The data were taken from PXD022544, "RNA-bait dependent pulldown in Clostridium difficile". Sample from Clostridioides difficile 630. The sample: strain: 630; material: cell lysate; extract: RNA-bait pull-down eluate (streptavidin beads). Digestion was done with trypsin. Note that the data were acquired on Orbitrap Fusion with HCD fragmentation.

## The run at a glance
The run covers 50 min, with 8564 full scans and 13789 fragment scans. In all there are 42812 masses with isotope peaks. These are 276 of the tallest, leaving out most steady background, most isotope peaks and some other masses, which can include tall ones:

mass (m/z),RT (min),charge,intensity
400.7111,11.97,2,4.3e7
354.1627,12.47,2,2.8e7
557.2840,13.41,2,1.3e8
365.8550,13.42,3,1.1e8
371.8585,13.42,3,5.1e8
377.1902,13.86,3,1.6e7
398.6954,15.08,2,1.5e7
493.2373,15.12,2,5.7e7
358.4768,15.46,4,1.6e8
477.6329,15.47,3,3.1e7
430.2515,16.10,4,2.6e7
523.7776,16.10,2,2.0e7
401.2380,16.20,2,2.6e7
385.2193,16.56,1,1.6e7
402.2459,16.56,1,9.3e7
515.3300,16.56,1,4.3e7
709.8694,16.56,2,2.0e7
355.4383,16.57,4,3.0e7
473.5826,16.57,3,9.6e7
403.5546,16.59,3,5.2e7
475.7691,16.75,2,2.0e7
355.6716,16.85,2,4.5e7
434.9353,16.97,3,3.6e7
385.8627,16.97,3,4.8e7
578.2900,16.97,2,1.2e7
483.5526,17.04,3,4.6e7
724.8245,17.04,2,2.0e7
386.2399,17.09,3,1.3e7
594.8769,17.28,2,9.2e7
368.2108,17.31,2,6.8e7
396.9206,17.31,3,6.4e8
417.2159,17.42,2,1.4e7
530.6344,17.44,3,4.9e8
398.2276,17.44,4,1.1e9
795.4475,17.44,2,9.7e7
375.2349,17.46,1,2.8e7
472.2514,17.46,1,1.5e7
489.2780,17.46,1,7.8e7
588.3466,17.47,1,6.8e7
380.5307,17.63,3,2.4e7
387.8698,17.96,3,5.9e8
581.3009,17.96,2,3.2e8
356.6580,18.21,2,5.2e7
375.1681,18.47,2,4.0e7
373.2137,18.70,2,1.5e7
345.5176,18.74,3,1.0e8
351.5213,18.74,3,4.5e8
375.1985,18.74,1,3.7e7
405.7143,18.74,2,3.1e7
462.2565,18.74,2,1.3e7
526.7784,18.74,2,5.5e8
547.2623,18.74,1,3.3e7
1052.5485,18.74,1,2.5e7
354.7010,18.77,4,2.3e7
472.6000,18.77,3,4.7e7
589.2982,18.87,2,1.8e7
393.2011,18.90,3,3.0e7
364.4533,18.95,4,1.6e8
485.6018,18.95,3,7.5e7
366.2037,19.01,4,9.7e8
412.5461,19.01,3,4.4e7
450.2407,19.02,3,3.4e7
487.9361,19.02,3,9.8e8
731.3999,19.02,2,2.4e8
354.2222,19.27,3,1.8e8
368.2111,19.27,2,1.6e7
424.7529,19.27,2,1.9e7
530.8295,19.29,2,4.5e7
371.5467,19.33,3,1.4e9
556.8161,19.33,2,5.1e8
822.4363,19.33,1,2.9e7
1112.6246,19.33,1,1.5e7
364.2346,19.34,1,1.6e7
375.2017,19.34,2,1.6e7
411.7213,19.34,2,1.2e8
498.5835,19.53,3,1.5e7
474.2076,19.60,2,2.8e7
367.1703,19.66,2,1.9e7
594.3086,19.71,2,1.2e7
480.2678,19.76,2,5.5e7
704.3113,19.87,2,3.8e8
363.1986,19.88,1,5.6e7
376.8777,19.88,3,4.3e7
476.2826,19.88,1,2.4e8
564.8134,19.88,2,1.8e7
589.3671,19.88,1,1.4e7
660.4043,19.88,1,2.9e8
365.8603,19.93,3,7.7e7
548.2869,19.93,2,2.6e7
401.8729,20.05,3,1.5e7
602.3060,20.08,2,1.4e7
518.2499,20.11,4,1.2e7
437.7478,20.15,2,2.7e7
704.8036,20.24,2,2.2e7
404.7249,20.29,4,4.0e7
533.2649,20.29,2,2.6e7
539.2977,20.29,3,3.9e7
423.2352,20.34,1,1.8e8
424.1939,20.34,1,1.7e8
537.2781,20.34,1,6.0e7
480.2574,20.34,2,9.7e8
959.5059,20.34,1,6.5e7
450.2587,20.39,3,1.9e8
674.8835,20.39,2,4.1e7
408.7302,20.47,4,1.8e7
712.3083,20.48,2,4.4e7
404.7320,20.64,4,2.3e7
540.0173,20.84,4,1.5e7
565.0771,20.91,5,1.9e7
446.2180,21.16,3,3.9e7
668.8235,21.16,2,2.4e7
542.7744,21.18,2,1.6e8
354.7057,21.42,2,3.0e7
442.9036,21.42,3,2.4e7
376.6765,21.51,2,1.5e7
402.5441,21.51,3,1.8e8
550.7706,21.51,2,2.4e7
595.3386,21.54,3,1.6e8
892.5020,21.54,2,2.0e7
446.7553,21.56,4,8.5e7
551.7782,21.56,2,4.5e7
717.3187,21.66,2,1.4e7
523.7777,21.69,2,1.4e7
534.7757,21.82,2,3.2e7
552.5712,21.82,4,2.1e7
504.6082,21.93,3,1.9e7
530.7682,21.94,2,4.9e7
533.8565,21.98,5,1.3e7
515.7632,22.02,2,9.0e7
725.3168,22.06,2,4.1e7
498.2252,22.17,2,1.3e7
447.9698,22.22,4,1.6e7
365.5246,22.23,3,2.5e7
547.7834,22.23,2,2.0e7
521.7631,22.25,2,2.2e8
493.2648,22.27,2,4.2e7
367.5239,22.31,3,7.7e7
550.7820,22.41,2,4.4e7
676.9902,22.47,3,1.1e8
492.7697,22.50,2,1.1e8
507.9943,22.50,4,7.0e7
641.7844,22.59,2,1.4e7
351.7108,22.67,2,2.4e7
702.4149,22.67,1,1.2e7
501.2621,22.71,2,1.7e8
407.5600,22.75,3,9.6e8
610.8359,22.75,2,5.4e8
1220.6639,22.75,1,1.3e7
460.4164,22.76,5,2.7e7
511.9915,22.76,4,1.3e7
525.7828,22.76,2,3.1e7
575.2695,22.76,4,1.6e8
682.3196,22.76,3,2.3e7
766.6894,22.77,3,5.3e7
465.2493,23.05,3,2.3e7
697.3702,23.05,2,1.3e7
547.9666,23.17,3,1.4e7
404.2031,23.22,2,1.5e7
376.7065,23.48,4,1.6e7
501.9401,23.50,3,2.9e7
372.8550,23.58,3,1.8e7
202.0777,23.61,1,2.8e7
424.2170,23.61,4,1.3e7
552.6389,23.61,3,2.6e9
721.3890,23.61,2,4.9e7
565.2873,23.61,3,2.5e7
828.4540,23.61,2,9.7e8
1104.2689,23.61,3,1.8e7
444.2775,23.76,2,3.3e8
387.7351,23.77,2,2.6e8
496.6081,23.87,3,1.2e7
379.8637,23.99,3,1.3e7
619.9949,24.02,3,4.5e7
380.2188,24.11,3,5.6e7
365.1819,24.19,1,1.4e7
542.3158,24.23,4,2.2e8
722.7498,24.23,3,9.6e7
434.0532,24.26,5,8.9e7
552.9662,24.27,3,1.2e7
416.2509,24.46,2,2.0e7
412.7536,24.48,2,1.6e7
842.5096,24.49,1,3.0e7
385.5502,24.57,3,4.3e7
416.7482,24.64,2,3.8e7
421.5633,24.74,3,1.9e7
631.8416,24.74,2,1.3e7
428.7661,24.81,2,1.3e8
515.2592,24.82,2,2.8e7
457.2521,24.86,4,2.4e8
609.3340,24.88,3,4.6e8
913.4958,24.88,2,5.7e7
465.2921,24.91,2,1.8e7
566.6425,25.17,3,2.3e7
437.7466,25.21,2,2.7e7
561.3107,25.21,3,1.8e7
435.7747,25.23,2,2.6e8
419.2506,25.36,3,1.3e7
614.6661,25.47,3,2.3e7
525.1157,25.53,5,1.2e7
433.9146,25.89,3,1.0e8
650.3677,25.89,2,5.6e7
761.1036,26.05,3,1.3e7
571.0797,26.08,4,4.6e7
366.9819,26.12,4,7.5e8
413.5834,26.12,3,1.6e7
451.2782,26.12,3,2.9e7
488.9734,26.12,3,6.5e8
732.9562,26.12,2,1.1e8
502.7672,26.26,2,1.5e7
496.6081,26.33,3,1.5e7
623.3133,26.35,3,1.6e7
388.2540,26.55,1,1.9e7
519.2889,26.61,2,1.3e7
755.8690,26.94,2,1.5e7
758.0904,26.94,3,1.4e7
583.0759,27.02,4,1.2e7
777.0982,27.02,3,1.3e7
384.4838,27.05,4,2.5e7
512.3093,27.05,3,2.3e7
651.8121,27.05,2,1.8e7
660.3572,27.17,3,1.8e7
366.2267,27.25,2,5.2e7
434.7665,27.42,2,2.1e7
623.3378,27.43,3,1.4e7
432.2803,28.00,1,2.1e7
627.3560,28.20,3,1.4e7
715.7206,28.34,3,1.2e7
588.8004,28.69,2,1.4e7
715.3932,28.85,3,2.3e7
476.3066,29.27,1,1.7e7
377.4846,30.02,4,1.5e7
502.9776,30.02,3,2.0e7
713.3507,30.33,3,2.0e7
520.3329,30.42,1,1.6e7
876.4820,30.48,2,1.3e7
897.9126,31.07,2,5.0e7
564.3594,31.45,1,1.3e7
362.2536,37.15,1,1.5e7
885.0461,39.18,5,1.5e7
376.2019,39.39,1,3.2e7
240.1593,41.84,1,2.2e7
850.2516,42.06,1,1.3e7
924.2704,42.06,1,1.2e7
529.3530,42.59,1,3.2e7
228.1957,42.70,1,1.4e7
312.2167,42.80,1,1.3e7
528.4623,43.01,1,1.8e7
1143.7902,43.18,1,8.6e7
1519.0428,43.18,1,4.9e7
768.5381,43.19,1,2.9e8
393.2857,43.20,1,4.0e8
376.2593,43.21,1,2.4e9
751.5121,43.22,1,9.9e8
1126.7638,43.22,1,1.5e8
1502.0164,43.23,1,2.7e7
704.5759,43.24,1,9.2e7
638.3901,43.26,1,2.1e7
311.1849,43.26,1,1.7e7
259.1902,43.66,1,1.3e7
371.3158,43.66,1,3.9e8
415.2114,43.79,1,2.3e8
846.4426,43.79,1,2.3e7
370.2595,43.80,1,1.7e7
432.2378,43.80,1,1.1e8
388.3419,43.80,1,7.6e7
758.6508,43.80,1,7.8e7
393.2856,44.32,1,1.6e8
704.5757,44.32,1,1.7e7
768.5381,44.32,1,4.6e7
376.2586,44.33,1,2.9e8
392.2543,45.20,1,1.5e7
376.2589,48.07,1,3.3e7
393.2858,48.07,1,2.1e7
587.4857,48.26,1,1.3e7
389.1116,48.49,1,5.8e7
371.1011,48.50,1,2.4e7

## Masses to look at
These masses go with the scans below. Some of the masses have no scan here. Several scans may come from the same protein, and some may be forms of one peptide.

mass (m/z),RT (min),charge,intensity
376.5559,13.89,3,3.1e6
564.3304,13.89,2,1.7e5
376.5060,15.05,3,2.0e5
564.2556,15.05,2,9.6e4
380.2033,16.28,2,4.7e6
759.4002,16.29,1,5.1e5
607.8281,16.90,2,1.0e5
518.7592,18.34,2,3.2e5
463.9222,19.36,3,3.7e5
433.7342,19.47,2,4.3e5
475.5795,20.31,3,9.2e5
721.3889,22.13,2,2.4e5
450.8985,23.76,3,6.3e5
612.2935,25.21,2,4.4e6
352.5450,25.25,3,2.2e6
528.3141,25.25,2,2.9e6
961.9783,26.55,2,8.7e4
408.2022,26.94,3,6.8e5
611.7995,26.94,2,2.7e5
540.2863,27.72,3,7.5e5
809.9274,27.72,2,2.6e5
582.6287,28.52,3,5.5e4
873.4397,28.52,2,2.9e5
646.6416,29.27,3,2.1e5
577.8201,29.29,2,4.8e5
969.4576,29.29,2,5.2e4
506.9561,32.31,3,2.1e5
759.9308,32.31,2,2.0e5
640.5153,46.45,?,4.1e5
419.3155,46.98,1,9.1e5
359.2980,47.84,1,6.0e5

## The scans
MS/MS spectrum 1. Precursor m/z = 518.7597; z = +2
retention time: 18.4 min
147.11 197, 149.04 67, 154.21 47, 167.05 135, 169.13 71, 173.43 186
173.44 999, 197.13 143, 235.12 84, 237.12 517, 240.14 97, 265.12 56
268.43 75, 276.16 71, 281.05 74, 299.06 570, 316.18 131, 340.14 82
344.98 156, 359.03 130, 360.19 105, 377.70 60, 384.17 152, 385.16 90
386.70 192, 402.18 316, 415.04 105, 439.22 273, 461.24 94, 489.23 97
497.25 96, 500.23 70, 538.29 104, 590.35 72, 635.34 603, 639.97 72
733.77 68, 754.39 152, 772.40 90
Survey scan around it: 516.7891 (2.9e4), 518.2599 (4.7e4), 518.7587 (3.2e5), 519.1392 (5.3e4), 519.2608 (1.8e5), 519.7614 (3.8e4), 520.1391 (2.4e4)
Potential peptides: {"TYHPVYEK": "99%"}
Peak labels:
  635.34 y5
  237.12 a2
  402.18 b3
  439.22 y3
  147.11 y1
  386.70 y6²⁺
  384.17 b3-H2O
  754.39 y6-H2O
  197.13 PV internal
  360.19 PVY internal
  538.29 y4
  489.23 PVYE internal
  497.25 YHPV internal
  772.40 y6
  235.12 HP internal
  169.13 PV-CO internal
  276.16 y2
  377.70 y6-H2O²⁺
  265.12 b2

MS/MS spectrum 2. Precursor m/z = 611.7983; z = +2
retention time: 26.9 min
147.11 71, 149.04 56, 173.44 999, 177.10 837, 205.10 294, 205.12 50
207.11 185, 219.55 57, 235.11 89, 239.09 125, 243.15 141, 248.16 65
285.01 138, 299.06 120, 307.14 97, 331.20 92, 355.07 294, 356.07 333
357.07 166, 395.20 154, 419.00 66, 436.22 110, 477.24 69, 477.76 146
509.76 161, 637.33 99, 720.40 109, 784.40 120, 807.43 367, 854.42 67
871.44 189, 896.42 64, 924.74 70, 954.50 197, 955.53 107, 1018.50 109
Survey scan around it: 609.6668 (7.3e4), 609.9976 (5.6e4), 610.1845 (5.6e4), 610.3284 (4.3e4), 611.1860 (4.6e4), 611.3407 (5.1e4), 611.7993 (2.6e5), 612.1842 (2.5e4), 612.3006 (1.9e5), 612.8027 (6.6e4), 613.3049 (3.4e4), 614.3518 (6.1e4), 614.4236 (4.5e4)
Potential peptides: {"GFFSFNKM(ox)TK": "99%"}
Peak labels:
  177.10 a2
  807.43 y7-CH4SO
  205.10 b2
  871.44 y7
  509.76 y8²⁺
  395.20 y3
  477.76 y8-CH4SO²⁺
  784.40 y6
  436.22 y7²⁺
  720.40 y6-CH4SO
  1018.50 y8
  637.33 y5
  331.20 y3-CH4SO
  147.11 y1
  477.24 SFNK internal
  854.42 y7-NH3
  248.16 y2

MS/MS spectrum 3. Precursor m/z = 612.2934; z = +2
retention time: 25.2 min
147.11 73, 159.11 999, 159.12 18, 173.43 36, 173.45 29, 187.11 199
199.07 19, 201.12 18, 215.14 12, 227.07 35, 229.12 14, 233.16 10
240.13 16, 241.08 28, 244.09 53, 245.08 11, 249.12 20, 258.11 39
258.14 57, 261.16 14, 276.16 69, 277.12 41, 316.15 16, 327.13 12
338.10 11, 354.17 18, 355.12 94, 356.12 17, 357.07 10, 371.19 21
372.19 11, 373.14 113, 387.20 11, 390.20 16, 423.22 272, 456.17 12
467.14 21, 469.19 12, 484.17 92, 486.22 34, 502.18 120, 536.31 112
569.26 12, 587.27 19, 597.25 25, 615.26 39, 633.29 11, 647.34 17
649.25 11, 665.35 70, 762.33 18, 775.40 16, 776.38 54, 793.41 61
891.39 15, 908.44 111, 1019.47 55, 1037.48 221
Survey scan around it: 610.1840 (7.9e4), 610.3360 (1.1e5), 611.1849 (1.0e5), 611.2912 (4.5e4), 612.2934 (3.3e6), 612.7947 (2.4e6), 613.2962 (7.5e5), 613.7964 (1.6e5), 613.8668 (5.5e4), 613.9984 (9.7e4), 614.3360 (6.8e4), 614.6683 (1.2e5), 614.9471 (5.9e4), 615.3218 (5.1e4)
Potential peptides: {"SVEDQEIFEK": "99%"}
Peak labels:
  159.11 a2
  423.22 y3
  1037.48 y8
  187.11 b2
  502.18 EDQE internal
  373.14 EDQ internal
  536.31 y4
  908.44 y7
  355.12 EDQ-H2O internal
  147.11 y1
  665.35 y5
  276.16 y2
  793.41 y6
  258.14 y2-H2O
  1019.47 y8-H2O
  776.38 y6-NH3
  244.09 DQ internal
  277.12 FE internal
  258.11 QE internal
  227.07 ED-H2O internal
  486.22 DQEI internal
  371.19 QEI internal
  249.12 FE-CO internal
  201.12 VE-CO internal
  647.34 y5-H2O
  775.40 y6-H2O
  390.20 EIF internal
  316.15 b3
  261.16 IF internal
  229.12 VE internal
  372.19 EIF-H2O internal
  245.08 ED internal
  233.16 IF-CO internal

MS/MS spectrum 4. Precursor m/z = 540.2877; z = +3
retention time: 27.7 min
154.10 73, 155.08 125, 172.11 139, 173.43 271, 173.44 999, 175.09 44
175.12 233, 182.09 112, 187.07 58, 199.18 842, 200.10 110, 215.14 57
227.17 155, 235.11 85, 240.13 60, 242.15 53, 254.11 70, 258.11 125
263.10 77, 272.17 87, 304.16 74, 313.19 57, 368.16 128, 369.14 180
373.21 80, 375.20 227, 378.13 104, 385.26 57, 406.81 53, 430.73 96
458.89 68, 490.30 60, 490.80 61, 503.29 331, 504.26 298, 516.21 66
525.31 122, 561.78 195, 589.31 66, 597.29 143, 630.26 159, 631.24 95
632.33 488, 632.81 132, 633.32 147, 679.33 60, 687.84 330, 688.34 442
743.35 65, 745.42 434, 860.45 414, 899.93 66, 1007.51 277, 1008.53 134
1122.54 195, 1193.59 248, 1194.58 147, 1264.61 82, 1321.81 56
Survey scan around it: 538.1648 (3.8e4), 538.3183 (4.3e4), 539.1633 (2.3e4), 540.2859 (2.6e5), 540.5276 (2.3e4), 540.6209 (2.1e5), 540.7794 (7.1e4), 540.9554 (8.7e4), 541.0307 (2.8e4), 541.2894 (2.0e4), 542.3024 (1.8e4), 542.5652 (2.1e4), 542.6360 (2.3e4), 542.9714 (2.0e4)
Potential peptides: {"LIQAADFDIEKAER": "99%"}
Peak labels:
  199.18 a2
  632.33 y5
  688.34 y12-NH3²⁺
  745.42 y6
  860.45 y7
  503.29 y4
  687.84 y12-H2O²⁺
  504.26 y8²⁺
  1007.51 y8
  1193.59 y10
  175.12 y1
  375.20 y3
  561.78 y9²⁺
  1122.54 y9
  227.17 b2
  597.29 y10²⁺
  172.11 QA-CO internal
  632.81 y11²⁺
  258.11 AAD internal
  200.10 QA internal
  378.13 DFD internal
  430.73 y7²⁺
  235.11 DF-CO internal
  1264.61 y11
  373.21 y6²⁺
  263.10 DF internal
  304.16 y2
  187.07 AD internal
  313.19 IQA internal
  242.15 IQ internal

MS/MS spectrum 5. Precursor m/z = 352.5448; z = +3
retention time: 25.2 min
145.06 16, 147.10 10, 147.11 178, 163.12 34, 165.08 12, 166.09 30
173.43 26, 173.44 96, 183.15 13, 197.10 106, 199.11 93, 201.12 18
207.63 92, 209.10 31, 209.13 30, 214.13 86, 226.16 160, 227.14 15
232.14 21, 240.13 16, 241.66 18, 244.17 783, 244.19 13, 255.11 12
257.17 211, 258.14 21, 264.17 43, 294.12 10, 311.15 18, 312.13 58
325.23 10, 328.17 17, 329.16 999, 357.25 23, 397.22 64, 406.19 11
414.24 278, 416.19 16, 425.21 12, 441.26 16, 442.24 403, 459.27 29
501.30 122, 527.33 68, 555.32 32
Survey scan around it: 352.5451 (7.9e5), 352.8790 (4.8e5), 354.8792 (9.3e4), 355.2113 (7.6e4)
Potential peptides: {"GRDLISGLPK": "99%"}
Peak labels:
  329.16 b3
  244.17 y2
  442.24 b4
  414.24 a4
  147.11 y1
  226.16 y2-H2O
  501.30 y5
  197.10 b2-NH3
  214.13 b2
  527.33 a5
  312.13 b3-NH3
  555.32 b5
  357.25 y3
  258.14 ISG internal
  311.15 b3-H2O
  201.12 IS internal
  240.13 ISG-H2O internal
  145.06 SG internal
  165.08 b3²⁺
  425.21 b4-NH3

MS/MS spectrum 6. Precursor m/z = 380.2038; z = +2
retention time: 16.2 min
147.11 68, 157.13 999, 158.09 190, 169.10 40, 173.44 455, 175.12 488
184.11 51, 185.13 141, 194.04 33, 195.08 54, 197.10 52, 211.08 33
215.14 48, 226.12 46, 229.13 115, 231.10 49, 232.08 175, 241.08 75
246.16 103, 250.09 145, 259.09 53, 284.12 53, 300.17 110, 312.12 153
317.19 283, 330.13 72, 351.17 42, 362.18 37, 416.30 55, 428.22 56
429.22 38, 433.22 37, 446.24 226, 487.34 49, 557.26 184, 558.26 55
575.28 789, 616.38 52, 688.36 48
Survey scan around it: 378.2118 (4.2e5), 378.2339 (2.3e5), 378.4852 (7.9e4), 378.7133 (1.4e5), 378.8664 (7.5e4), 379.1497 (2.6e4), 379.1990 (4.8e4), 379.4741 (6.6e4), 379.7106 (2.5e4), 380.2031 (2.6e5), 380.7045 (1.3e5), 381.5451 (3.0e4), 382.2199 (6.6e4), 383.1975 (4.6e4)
Potential peptides: {"AIEEAAR": "99%"}
Peak labels:
  157.13 a2
  575.28 y5
  175.12 y1
  317.19 y3
  446.24 y4
  158.09 y1-NH3
  557.26 y5-H2O
  312.12 EEA-H2O internal
  185.13 b2
  229.13 y2-NH3
  300.17 y3-NH3
  246.16 y2
  241.08 EE-H2O internal
  330.13 EEA internal
  428.22 y4-H2O
  259.09 EE internal
  231.10 EE-CO internal
  688.36 y6

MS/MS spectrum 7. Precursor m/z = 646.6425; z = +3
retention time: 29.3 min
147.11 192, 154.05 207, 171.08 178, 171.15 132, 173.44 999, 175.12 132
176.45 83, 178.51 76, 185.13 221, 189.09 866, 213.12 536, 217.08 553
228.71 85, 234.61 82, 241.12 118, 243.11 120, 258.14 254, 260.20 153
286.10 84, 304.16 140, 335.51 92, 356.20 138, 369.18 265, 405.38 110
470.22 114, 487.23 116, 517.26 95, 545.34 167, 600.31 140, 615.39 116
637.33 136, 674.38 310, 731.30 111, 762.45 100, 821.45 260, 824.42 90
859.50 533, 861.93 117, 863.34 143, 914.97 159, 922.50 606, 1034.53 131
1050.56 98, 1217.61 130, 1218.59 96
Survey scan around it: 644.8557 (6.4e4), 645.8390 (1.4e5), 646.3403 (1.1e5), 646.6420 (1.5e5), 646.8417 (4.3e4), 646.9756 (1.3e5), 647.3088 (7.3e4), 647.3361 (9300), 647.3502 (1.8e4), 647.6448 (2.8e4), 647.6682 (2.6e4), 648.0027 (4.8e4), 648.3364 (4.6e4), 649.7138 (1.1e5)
Potential peptides: {"SESSDSKDENPFNQLIK": "90%"}
Peak labels:
  189.09 a2
  217.08 b2
  859.50 y7
  147.11 y1
  260.20 y2
  600.31 y10-H2O²⁺
  1217.61 y10
  615.39 y5
  487.23 PFNQ internal
  762.45 y6
  286.10 b3-H2O

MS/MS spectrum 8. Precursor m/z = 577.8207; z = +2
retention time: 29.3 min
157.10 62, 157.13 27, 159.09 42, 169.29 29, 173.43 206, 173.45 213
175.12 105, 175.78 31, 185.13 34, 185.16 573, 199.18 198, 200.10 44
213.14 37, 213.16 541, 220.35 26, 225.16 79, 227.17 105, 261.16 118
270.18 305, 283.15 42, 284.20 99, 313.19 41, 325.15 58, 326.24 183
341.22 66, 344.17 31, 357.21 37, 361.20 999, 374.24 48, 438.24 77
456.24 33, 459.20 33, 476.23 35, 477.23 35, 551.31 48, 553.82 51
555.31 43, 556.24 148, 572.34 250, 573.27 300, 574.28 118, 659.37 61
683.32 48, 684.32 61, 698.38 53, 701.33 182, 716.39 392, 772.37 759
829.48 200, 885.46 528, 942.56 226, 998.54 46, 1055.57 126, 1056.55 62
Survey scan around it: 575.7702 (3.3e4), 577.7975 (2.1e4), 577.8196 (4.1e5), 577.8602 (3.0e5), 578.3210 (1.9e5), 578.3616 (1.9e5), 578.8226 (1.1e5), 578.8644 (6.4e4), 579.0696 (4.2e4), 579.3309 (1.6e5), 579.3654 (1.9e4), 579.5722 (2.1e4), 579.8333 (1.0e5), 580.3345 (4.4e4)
Potential peptides: {"VGIIAQPDWR": "99%"}
Peak labels:
  361.20 y2
  772.37 y6
  885.46 y7
  270.18 b3
  573.27 y4
  199.18 II-CO internal
  701.33 y5
  556.24 y4-NH3
  1055.57 y9
  175.12 y1
  227.17 II internal
  284.20 GII internal
  157.10 b2
  684.32 y5-NH3
  683.32 y5-H2O
  998.54 y8
  200.10 AQ internal
  159.09 imm W
  313.19 IAQ internal
  476.23 y3
  459.20 y3-NH3
  344.17 y2-NH3
Probably co-isolated: VILLGSPTINK (2+), giving b2 213.16, y2 261.16, b3 326.24, y3 374.24, y5 572.34, y6 659.37, y7 716.39, y8 829.48, y9 942.56

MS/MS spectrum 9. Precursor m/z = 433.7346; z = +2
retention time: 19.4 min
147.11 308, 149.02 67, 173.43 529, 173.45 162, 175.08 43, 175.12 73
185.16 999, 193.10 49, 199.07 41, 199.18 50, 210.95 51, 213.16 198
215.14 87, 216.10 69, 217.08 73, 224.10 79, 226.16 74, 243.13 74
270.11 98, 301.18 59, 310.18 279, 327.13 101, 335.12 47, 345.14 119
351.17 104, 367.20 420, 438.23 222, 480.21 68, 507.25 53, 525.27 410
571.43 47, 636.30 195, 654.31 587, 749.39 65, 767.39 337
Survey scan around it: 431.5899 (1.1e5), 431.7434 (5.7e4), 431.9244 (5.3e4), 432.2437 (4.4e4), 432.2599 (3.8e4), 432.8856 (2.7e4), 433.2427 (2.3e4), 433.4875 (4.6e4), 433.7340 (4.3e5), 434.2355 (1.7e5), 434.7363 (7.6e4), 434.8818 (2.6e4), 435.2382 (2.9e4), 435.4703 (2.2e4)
Potential peptides: {"VLESAGYK": "99%"}
Peak labels:
  185.16 a2
  654.31 y6
  367.20 y3
  525.27 y5
  767.39 y7
  147.11 y1
  310.18 y2
  438.23 y4
  213.16 b2
  636.30 y6-H2O
  345.14 ESAG internal
  215.14 LE-CO internal
  243.13 LE internal
  217.08 ES internal
  216.10 SAG internal
  749.39 y7-H2O
  507.25 y5-H2O
  199.07 ES-H2O internal

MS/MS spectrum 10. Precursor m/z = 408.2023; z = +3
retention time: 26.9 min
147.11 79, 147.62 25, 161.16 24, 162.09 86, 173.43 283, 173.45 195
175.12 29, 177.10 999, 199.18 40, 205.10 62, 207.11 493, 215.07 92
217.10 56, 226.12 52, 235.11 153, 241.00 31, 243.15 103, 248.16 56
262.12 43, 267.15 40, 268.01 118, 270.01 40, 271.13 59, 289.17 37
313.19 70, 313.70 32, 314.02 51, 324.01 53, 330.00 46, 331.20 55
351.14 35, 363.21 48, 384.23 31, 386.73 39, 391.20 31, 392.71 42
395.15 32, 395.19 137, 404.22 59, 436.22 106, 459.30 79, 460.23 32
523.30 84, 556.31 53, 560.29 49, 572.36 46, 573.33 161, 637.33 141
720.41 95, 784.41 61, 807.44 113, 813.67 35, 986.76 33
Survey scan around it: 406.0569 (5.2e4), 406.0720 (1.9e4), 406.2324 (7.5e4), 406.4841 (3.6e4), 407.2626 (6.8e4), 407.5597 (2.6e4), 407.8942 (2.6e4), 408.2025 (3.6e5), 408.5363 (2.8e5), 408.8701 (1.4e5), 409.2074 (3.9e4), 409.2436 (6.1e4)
The same neutral mass as scan 2, in a different charge state and at about the same time. Shared peaks include that scan's b2, y1, y2, y3, y5, y6 and y7²⁺.
Potential peptides: {"GFFSFNKM(ox)TK": "99%"}
Peak labels:
  177.10 a2
  573.33 y5-CH4SO
  637.33 y5
  395.19 y3
  807.44 y7-CH4SO
  436.22 y7²⁺
  720.41 y6-CH4SO
  523.30 y4
  459.30 y4-CH4SO
  147.11 y1
  205.10 b2
  784.41 y6
  404.22 y7-CH4SO²⁺
  248.16 y2
  331.20 y3-CH4SO
  392.71 y6²⁺

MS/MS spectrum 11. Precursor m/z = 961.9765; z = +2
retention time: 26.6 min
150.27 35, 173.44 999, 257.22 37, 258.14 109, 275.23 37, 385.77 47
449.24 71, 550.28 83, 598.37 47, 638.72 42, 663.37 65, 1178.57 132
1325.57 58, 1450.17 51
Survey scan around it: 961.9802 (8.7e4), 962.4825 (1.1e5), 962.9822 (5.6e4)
Potential peptides: {"SLGLAGVM(ox)GGANSEITSNTK": "90%"}
Peak labels:
  1178.57 y12
  258.14 b3
  550.28 y5
  449.24 y4
  663.37 y6

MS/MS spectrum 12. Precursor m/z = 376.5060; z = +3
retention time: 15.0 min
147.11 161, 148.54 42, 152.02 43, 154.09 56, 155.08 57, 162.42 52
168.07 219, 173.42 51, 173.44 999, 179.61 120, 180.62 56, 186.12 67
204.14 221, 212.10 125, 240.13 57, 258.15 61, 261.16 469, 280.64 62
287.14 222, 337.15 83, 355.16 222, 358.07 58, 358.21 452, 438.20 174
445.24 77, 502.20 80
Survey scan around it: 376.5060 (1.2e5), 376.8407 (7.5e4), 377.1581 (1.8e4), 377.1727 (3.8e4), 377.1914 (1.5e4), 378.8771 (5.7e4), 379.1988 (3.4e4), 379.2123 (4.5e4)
Potential peptides: {"EKDM(ox)YSPGGK": "99%"}
Peak labels:
  261.16 y3
  358.21 y4
  355.16 b3-H2O
  204.14 y2
  147.11 y1
  212.10 PGG internal
  179.61 y4²⁺
  502.20 b4-H2O
  445.24 y5
  186.12 y2-H2O
  258.15 b2
  155.08 PG internal
  240.13 b2-H2O

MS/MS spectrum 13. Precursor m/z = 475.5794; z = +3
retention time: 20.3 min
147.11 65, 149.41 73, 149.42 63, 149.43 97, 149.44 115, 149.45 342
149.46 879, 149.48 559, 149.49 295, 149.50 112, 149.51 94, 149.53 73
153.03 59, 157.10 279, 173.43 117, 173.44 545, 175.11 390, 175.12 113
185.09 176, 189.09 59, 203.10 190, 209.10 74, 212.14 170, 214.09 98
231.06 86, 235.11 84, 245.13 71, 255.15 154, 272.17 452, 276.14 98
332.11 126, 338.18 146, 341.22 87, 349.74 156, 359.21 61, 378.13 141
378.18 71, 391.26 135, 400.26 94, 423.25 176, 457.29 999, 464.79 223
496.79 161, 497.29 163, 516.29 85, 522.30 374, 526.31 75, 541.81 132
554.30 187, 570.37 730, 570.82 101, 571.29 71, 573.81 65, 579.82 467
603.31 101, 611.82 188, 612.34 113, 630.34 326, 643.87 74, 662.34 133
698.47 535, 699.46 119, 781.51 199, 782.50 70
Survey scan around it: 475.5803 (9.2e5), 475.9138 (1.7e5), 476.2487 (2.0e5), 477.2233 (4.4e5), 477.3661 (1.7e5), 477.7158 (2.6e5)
Potential peptides: {"TTDDFM(ox)KLGKPR": "99%"}
Peak labels:
  457.29 y4
  570.37 y5
  698.47 y6
  579.82 y10-CH4SO²⁺
  272.17 y2
  175.11 a2
  522.30 y9-CH4SO²⁺
  630.34 y11-CH4SO²⁺
  464.79 y8-CH4SO²⁺
  203.10 b2
  611.82 y10²⁺
  554.30 y9²⁺
  185.09 b2-H2O
  423.25 y7²⁺
  497.29 y8²⁺ isotope
  496.79 y8²⁺
  349.74 y6²⁺
  255.15 y2-NH3
  378.13 DDF internal
  391.26 y7-CH4SO²⁺
  662.34 y11²⁺
  332.11 TDD internal
  175.12 y1
  603.31 y10-NH3²⁺
  400.26 y3
  341.22 y6-NH3²⁺

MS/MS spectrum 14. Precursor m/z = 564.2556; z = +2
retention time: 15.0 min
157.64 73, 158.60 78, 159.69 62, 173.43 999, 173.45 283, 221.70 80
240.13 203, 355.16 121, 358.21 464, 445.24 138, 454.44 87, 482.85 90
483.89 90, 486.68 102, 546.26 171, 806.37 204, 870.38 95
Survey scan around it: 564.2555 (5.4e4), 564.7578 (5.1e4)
Potential peptides: {"EKDM(ox)YSPGGK": "90%"}
Peak labels:
  358.21 y4
  806.37 y8-CH4SO
  240.13 b2-H2O
  445.24 y5
  355.16 b3-H2O
  870.38 y8

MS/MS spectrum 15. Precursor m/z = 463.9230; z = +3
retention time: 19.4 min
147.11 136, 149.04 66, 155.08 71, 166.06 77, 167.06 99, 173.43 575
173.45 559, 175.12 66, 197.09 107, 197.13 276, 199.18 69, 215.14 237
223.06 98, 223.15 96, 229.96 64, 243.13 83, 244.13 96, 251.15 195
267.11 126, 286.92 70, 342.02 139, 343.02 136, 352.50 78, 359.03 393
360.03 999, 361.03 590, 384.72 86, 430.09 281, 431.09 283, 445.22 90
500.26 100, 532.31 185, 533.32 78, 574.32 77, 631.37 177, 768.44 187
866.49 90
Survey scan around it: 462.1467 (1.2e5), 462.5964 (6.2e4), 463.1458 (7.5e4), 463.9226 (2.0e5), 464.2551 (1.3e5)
Potential peptides: {"ELIEHHVSGQLK": "90%"}
Peak labels:
  215.14 a2
  768.44 y7
  532.31 y5
  631.37 y6
  147.11 y1
  384.72 y7²⁺
  243.13 b2
  574.32 y10²⁺

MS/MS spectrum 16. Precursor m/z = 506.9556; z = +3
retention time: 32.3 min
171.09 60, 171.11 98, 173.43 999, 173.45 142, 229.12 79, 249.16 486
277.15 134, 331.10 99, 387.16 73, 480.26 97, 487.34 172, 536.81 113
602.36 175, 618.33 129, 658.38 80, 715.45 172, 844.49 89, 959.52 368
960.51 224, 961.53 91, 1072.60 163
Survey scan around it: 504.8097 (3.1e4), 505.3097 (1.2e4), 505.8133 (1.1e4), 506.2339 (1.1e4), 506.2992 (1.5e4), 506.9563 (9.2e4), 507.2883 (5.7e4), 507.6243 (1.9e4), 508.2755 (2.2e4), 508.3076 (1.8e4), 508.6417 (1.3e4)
Potential peptides: {"GIIYIDEIDKIAR": "99%"}
Peak labels:
  959.52 y8
  602.36 y5
  487.34 y4
  715.45 y6
  1072.60 y9
  618.33 y10²⁺
  171.11 b2
  480.26 y8²⁺
  844.49 y7

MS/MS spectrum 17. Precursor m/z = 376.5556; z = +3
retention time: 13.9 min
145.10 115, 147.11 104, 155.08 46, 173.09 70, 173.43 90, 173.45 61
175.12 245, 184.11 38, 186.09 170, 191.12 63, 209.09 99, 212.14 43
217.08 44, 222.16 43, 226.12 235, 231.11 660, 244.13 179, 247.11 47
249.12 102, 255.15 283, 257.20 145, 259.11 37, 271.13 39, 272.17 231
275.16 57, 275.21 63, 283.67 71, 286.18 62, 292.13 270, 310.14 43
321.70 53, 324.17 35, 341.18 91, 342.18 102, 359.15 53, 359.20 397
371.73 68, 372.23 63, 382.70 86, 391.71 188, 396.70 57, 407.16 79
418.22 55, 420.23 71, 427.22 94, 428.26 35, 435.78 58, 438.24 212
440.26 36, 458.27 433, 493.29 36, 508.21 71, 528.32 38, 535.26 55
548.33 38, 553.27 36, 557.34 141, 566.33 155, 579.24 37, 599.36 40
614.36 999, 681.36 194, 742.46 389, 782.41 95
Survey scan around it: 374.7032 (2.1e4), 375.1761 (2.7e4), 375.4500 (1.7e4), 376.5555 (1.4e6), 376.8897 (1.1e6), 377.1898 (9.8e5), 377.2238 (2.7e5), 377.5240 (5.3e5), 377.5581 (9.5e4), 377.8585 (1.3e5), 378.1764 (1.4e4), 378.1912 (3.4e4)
Potential peptides: {"AADKKGVVSPR": "99%"}
Peak labels:
  614.36 y6
  458.27 y4
  359.20 y3
  742.46 y7
  255.15 y2-NH3
  175.12 y1
  272.17 y2
  244.13 DK internal
  257.20 KK internal
  557.34 y5
  342.18 y3-NH3
  371.73 y7²⁺
  435.78 y8²⁺
  440.26 y4-H2O
  493.29 y9²⁺

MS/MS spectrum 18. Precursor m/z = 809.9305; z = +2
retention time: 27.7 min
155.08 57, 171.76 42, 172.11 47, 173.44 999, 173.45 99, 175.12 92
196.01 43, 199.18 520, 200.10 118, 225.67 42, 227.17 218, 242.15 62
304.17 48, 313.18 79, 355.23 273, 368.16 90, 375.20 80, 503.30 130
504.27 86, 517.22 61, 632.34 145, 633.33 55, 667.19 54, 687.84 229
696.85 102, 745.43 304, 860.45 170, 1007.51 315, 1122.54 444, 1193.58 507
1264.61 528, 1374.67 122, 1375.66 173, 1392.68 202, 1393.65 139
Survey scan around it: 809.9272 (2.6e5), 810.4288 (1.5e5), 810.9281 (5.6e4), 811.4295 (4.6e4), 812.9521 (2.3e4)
Same neutral mass as scan 4, in a different charge state and at about the same time. Recurring here: scan 4's y5, y6, y7, y8, y8²⁺, y9, y10 and y11.
Potential peptides: {"LIQAADFDIEKAER": "90%"}
Peak labels:
  1264.61 y11
  199.18 a2
  1193.58 y10
  1122.54 y9
  1007.51 y8
  745.43 y6
  355.23 b3
  687.84 y12-H2O²⁺
  227.17 b2
  1392.68 y12
  1375.66 y12-NH3
  860.45 y7
  632.34 y5
  503.30 y4
  1374.67 y12-H2O
  200.10 QA internal
  696.85 y12²⁺
  175.12 y1
  504.27 y8²⁺
  375.20 y3
  313.18 IQA internal
  242.15 IQ internal
  304.17 y2
  172.11 QA-CO internal

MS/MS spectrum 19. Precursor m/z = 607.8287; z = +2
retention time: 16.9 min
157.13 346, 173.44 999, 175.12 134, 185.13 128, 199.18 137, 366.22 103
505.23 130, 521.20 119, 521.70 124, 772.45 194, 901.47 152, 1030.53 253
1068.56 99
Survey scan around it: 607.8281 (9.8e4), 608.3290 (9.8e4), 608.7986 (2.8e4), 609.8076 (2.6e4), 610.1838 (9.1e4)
Relative to scan 6, this peptide measures about 455.25 Da heavier. Recurring here: that scan's b2. Moved by the same mass: that scan's y3 to 772.45 (y8 here), y4 to 901.47 (y9 here), y5 to 1030.53 (y10 here).
Potential peptides: {"AIEEAARQAGAK": "90%"}
Peak labels:
  157.13 a2
  1030.53 y10
  772.45 y8
  901.47 y9
  185.13 b2
  1068.56 b11

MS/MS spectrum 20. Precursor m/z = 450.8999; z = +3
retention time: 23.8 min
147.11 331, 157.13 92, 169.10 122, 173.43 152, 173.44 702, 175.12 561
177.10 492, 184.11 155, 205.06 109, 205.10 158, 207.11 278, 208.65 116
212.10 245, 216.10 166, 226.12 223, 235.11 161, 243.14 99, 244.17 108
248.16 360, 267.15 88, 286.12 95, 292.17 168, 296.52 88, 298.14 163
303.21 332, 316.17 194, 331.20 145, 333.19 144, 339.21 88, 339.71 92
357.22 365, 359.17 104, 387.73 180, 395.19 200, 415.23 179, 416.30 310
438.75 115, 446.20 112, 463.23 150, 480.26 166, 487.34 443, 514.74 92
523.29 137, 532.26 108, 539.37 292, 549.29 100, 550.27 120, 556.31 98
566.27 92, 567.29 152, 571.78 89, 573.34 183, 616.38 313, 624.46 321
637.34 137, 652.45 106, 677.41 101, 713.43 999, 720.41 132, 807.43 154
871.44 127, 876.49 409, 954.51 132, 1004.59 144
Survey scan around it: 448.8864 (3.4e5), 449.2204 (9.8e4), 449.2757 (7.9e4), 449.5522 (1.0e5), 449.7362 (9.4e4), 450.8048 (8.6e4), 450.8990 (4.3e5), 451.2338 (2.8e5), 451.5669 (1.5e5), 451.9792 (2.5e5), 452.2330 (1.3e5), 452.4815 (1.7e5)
Compared with scan 10, this peptide measures about 128.09 Da heavier. The peaks in common include scan 10's y1, y2, y3, y4 and y5. Shifted by that mass: that scan's b2 to 333.19 (b3 here).
Potential peptides: {"KGFFSFNKM(ox)TK": "99%"}
Peak labels:
  248.16 y2
  147.11 y1
  395.19 y3
  316.17 b3-NH3
  573.34 y5-CH4SO
  480.26 b4
  567.29 b5
  463.23 b4-NH3
  331.20 y3-CH4SO
  333.19 b3
  523.29 y4
  637.34 y5
  954.51 y8-CH4SO
  871.44 y7
  169.10 b2-NH3
  550.27 b5-NH3
  549.29 b5-H2O

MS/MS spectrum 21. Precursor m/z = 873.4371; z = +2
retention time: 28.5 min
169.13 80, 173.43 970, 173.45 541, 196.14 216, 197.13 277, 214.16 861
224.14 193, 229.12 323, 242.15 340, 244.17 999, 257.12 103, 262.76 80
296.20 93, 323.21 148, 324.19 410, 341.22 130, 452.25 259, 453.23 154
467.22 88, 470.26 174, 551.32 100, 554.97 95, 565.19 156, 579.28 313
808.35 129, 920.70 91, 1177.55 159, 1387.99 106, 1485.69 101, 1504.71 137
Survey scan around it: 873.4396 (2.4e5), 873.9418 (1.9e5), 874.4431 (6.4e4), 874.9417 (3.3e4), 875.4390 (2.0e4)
Potential peptides: {"QIVEVANALNDGYDPK": "90%"}
Peak labels:
  244.17 y2
  214.16 a2
  324.19 b3-NH3
  242.15 b2
  229.12 VE internal
  579.28 y5
  452.25 b4-H2O
  224.14 b2-H2O
  470.26 b4
  1177.55 y11
  453.23 b4-NH3
  323.21 b3-H2O
  341.22 b3
  808.35 y7
  257.12 ANA internal
  1485.69 b14-NH3
  551.32 b5-H2O

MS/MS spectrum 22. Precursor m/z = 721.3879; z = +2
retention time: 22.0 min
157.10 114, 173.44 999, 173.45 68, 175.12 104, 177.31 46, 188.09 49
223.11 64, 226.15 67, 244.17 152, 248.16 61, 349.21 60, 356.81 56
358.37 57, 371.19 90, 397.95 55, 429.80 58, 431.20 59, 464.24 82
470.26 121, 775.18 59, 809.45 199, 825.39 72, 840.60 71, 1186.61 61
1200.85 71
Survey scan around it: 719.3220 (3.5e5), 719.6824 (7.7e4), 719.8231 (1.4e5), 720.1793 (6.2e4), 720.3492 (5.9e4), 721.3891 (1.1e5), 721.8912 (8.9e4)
Potential peptides: {"GVVDVYPNKPEPK": "99%"}
Peak labels:
  809.45 y7
  244.17 y2
  470.26 b5
  157.10 b2
  371.19 b4
  226.15 y2-H2O
  1186.61 y10

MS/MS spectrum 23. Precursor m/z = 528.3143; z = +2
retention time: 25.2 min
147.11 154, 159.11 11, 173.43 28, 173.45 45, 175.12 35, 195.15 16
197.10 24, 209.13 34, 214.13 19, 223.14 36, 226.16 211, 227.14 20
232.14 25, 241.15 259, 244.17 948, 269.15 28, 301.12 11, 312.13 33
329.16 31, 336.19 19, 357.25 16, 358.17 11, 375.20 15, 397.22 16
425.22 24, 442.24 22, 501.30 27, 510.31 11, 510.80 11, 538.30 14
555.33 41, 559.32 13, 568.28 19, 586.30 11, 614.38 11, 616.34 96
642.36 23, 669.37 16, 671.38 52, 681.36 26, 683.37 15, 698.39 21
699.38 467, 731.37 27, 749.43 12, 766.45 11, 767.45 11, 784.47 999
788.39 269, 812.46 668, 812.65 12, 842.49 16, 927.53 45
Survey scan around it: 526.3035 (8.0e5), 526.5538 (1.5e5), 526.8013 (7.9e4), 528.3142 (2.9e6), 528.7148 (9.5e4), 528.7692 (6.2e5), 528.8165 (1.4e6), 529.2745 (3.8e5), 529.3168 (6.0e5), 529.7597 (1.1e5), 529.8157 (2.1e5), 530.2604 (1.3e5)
The same neutral mass as scan 5, at another charge and at about the same time. The peaks in common include scan 5's b2, b3, b4, b5, y1, y2, y3 and y5.
Potential peptides: {"GRDLISGLPK": "99%"}
Peak labels:
  784.47 a8
  244.17 y2
  812.46 b8
  699.38 b7
  226.16 y2-H2O
  147.11 y1
  671.38 a7
  555.33 b5
  312.13 b3-NH3
  329.16 b3
  501.30 y5
  197.10 b2-NH3
  425.22 b4-NH3
  642.36 b6
  442.24 b4
  227.14 y2-NH3
  214.13 b2
  357.25 y3
  842.49 y8
  538.30 b5-NH3

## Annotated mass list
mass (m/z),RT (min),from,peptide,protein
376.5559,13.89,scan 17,AADKKGVVSPR,mreB2
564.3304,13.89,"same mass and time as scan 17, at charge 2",AADKKGVVSPR,mreB2
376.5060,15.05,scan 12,EKDM(ox)YSPGGK,Iron-sulfur protein (Q18AK0)
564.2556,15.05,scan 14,EKDM(ox)YSPGGK,Iron-sulfur protein (Q18AK0)
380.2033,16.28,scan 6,AIEEAAR,mreB2
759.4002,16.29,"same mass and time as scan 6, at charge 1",AIEEAAR,mreB2
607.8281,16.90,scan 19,AIEEAARQAGAK,mreB2
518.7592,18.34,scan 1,TYHPVYEK,Iron-sulfur protein (Q18AK0)
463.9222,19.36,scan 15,ELIEHHVSGQLK,Iron-sulfur protein (Q18AK0)
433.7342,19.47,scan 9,VLESAGYK,Iron-sulfur protein (Q18AK0)
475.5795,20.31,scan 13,TTDDFM(ox)KLGKPR,Iron-sulfur protein (Q18AK0)
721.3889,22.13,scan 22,GVVDVYPNKPEPK,pheT
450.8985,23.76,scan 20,KGFFSFNKM(ox)TK,mreB2
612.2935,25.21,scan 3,SVEDQEIFEK,mreB2
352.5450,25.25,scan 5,GRDLISGLPK,mreB2
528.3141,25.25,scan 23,GRDLISGLPK,mreB2
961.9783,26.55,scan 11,SLGLAGVM(ox)GGANSEITSNTK,pheT
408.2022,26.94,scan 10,GFFSFNKM(ox)TK,mreB2
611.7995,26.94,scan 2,GFFSFNKM(ox)TK,mreB2
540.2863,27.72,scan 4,LIQAADFDIEKAER,clpX
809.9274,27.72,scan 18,LIQAADFDIEKAER,clpX
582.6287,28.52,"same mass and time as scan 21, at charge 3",QIVEVANALNDGYDPK,Iron-sulfur protein (Q18AK0)
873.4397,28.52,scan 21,QIVEVANALNDGYDPK,Iron-sulfur protein (Q18AK0)
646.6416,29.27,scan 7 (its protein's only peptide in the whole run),SESSDSKDENPFNQLIK,"CRISPR-associated protein, CXXC-CXXC (Q184H0) (rests on one peptide)"
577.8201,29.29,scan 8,VGIIAQPDWR,Iron-sulfur protein (Q18AK0)
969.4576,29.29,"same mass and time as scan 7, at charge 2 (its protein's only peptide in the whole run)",SESSDSKDENPFNQLIK,"CRISPR-associated protein, CXXC-CXXC (Q184H0) (rests on one peptide)"
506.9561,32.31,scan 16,GIIYIDEIDKIAR,clpX
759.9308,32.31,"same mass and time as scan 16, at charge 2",GIIYIDEIDKIAR,clpX
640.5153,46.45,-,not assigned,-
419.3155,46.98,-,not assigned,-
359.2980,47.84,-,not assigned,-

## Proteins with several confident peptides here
- Scans 1, 8, 9, 12, 13, 14, 15 and 21: 7 peptides of Iron-sulfur protein (CD630_09980, Q18AK0). These scans cover residues 45-74, 99-108, 176-191, 282-289 and 434-445 of its 644 residues.
- Scans 2, 3, 5, 6, 10, 17, 19, 20 and 23: 7 peptides of Cell shape-determining protein MreB (mreB2, Q18B05). These scans cover residues 10-20, 103-113, 129-140, 242-251 and 336-345 of its 353 residues.
- Scans 4, 16 and 18: 2 peptides of ATP-dependent Clp protease ATP-binding subunit ClpX (clpX, Q180E8). These scans cover residues 162-188 of its 416 residues.
- Scans 11 and 22: 2 peptides of Phenylalanine--tRNA ligase beta subunit (pheT, Q189P6). These scans cover residues 317-336 and 398-410 of its 797 residues.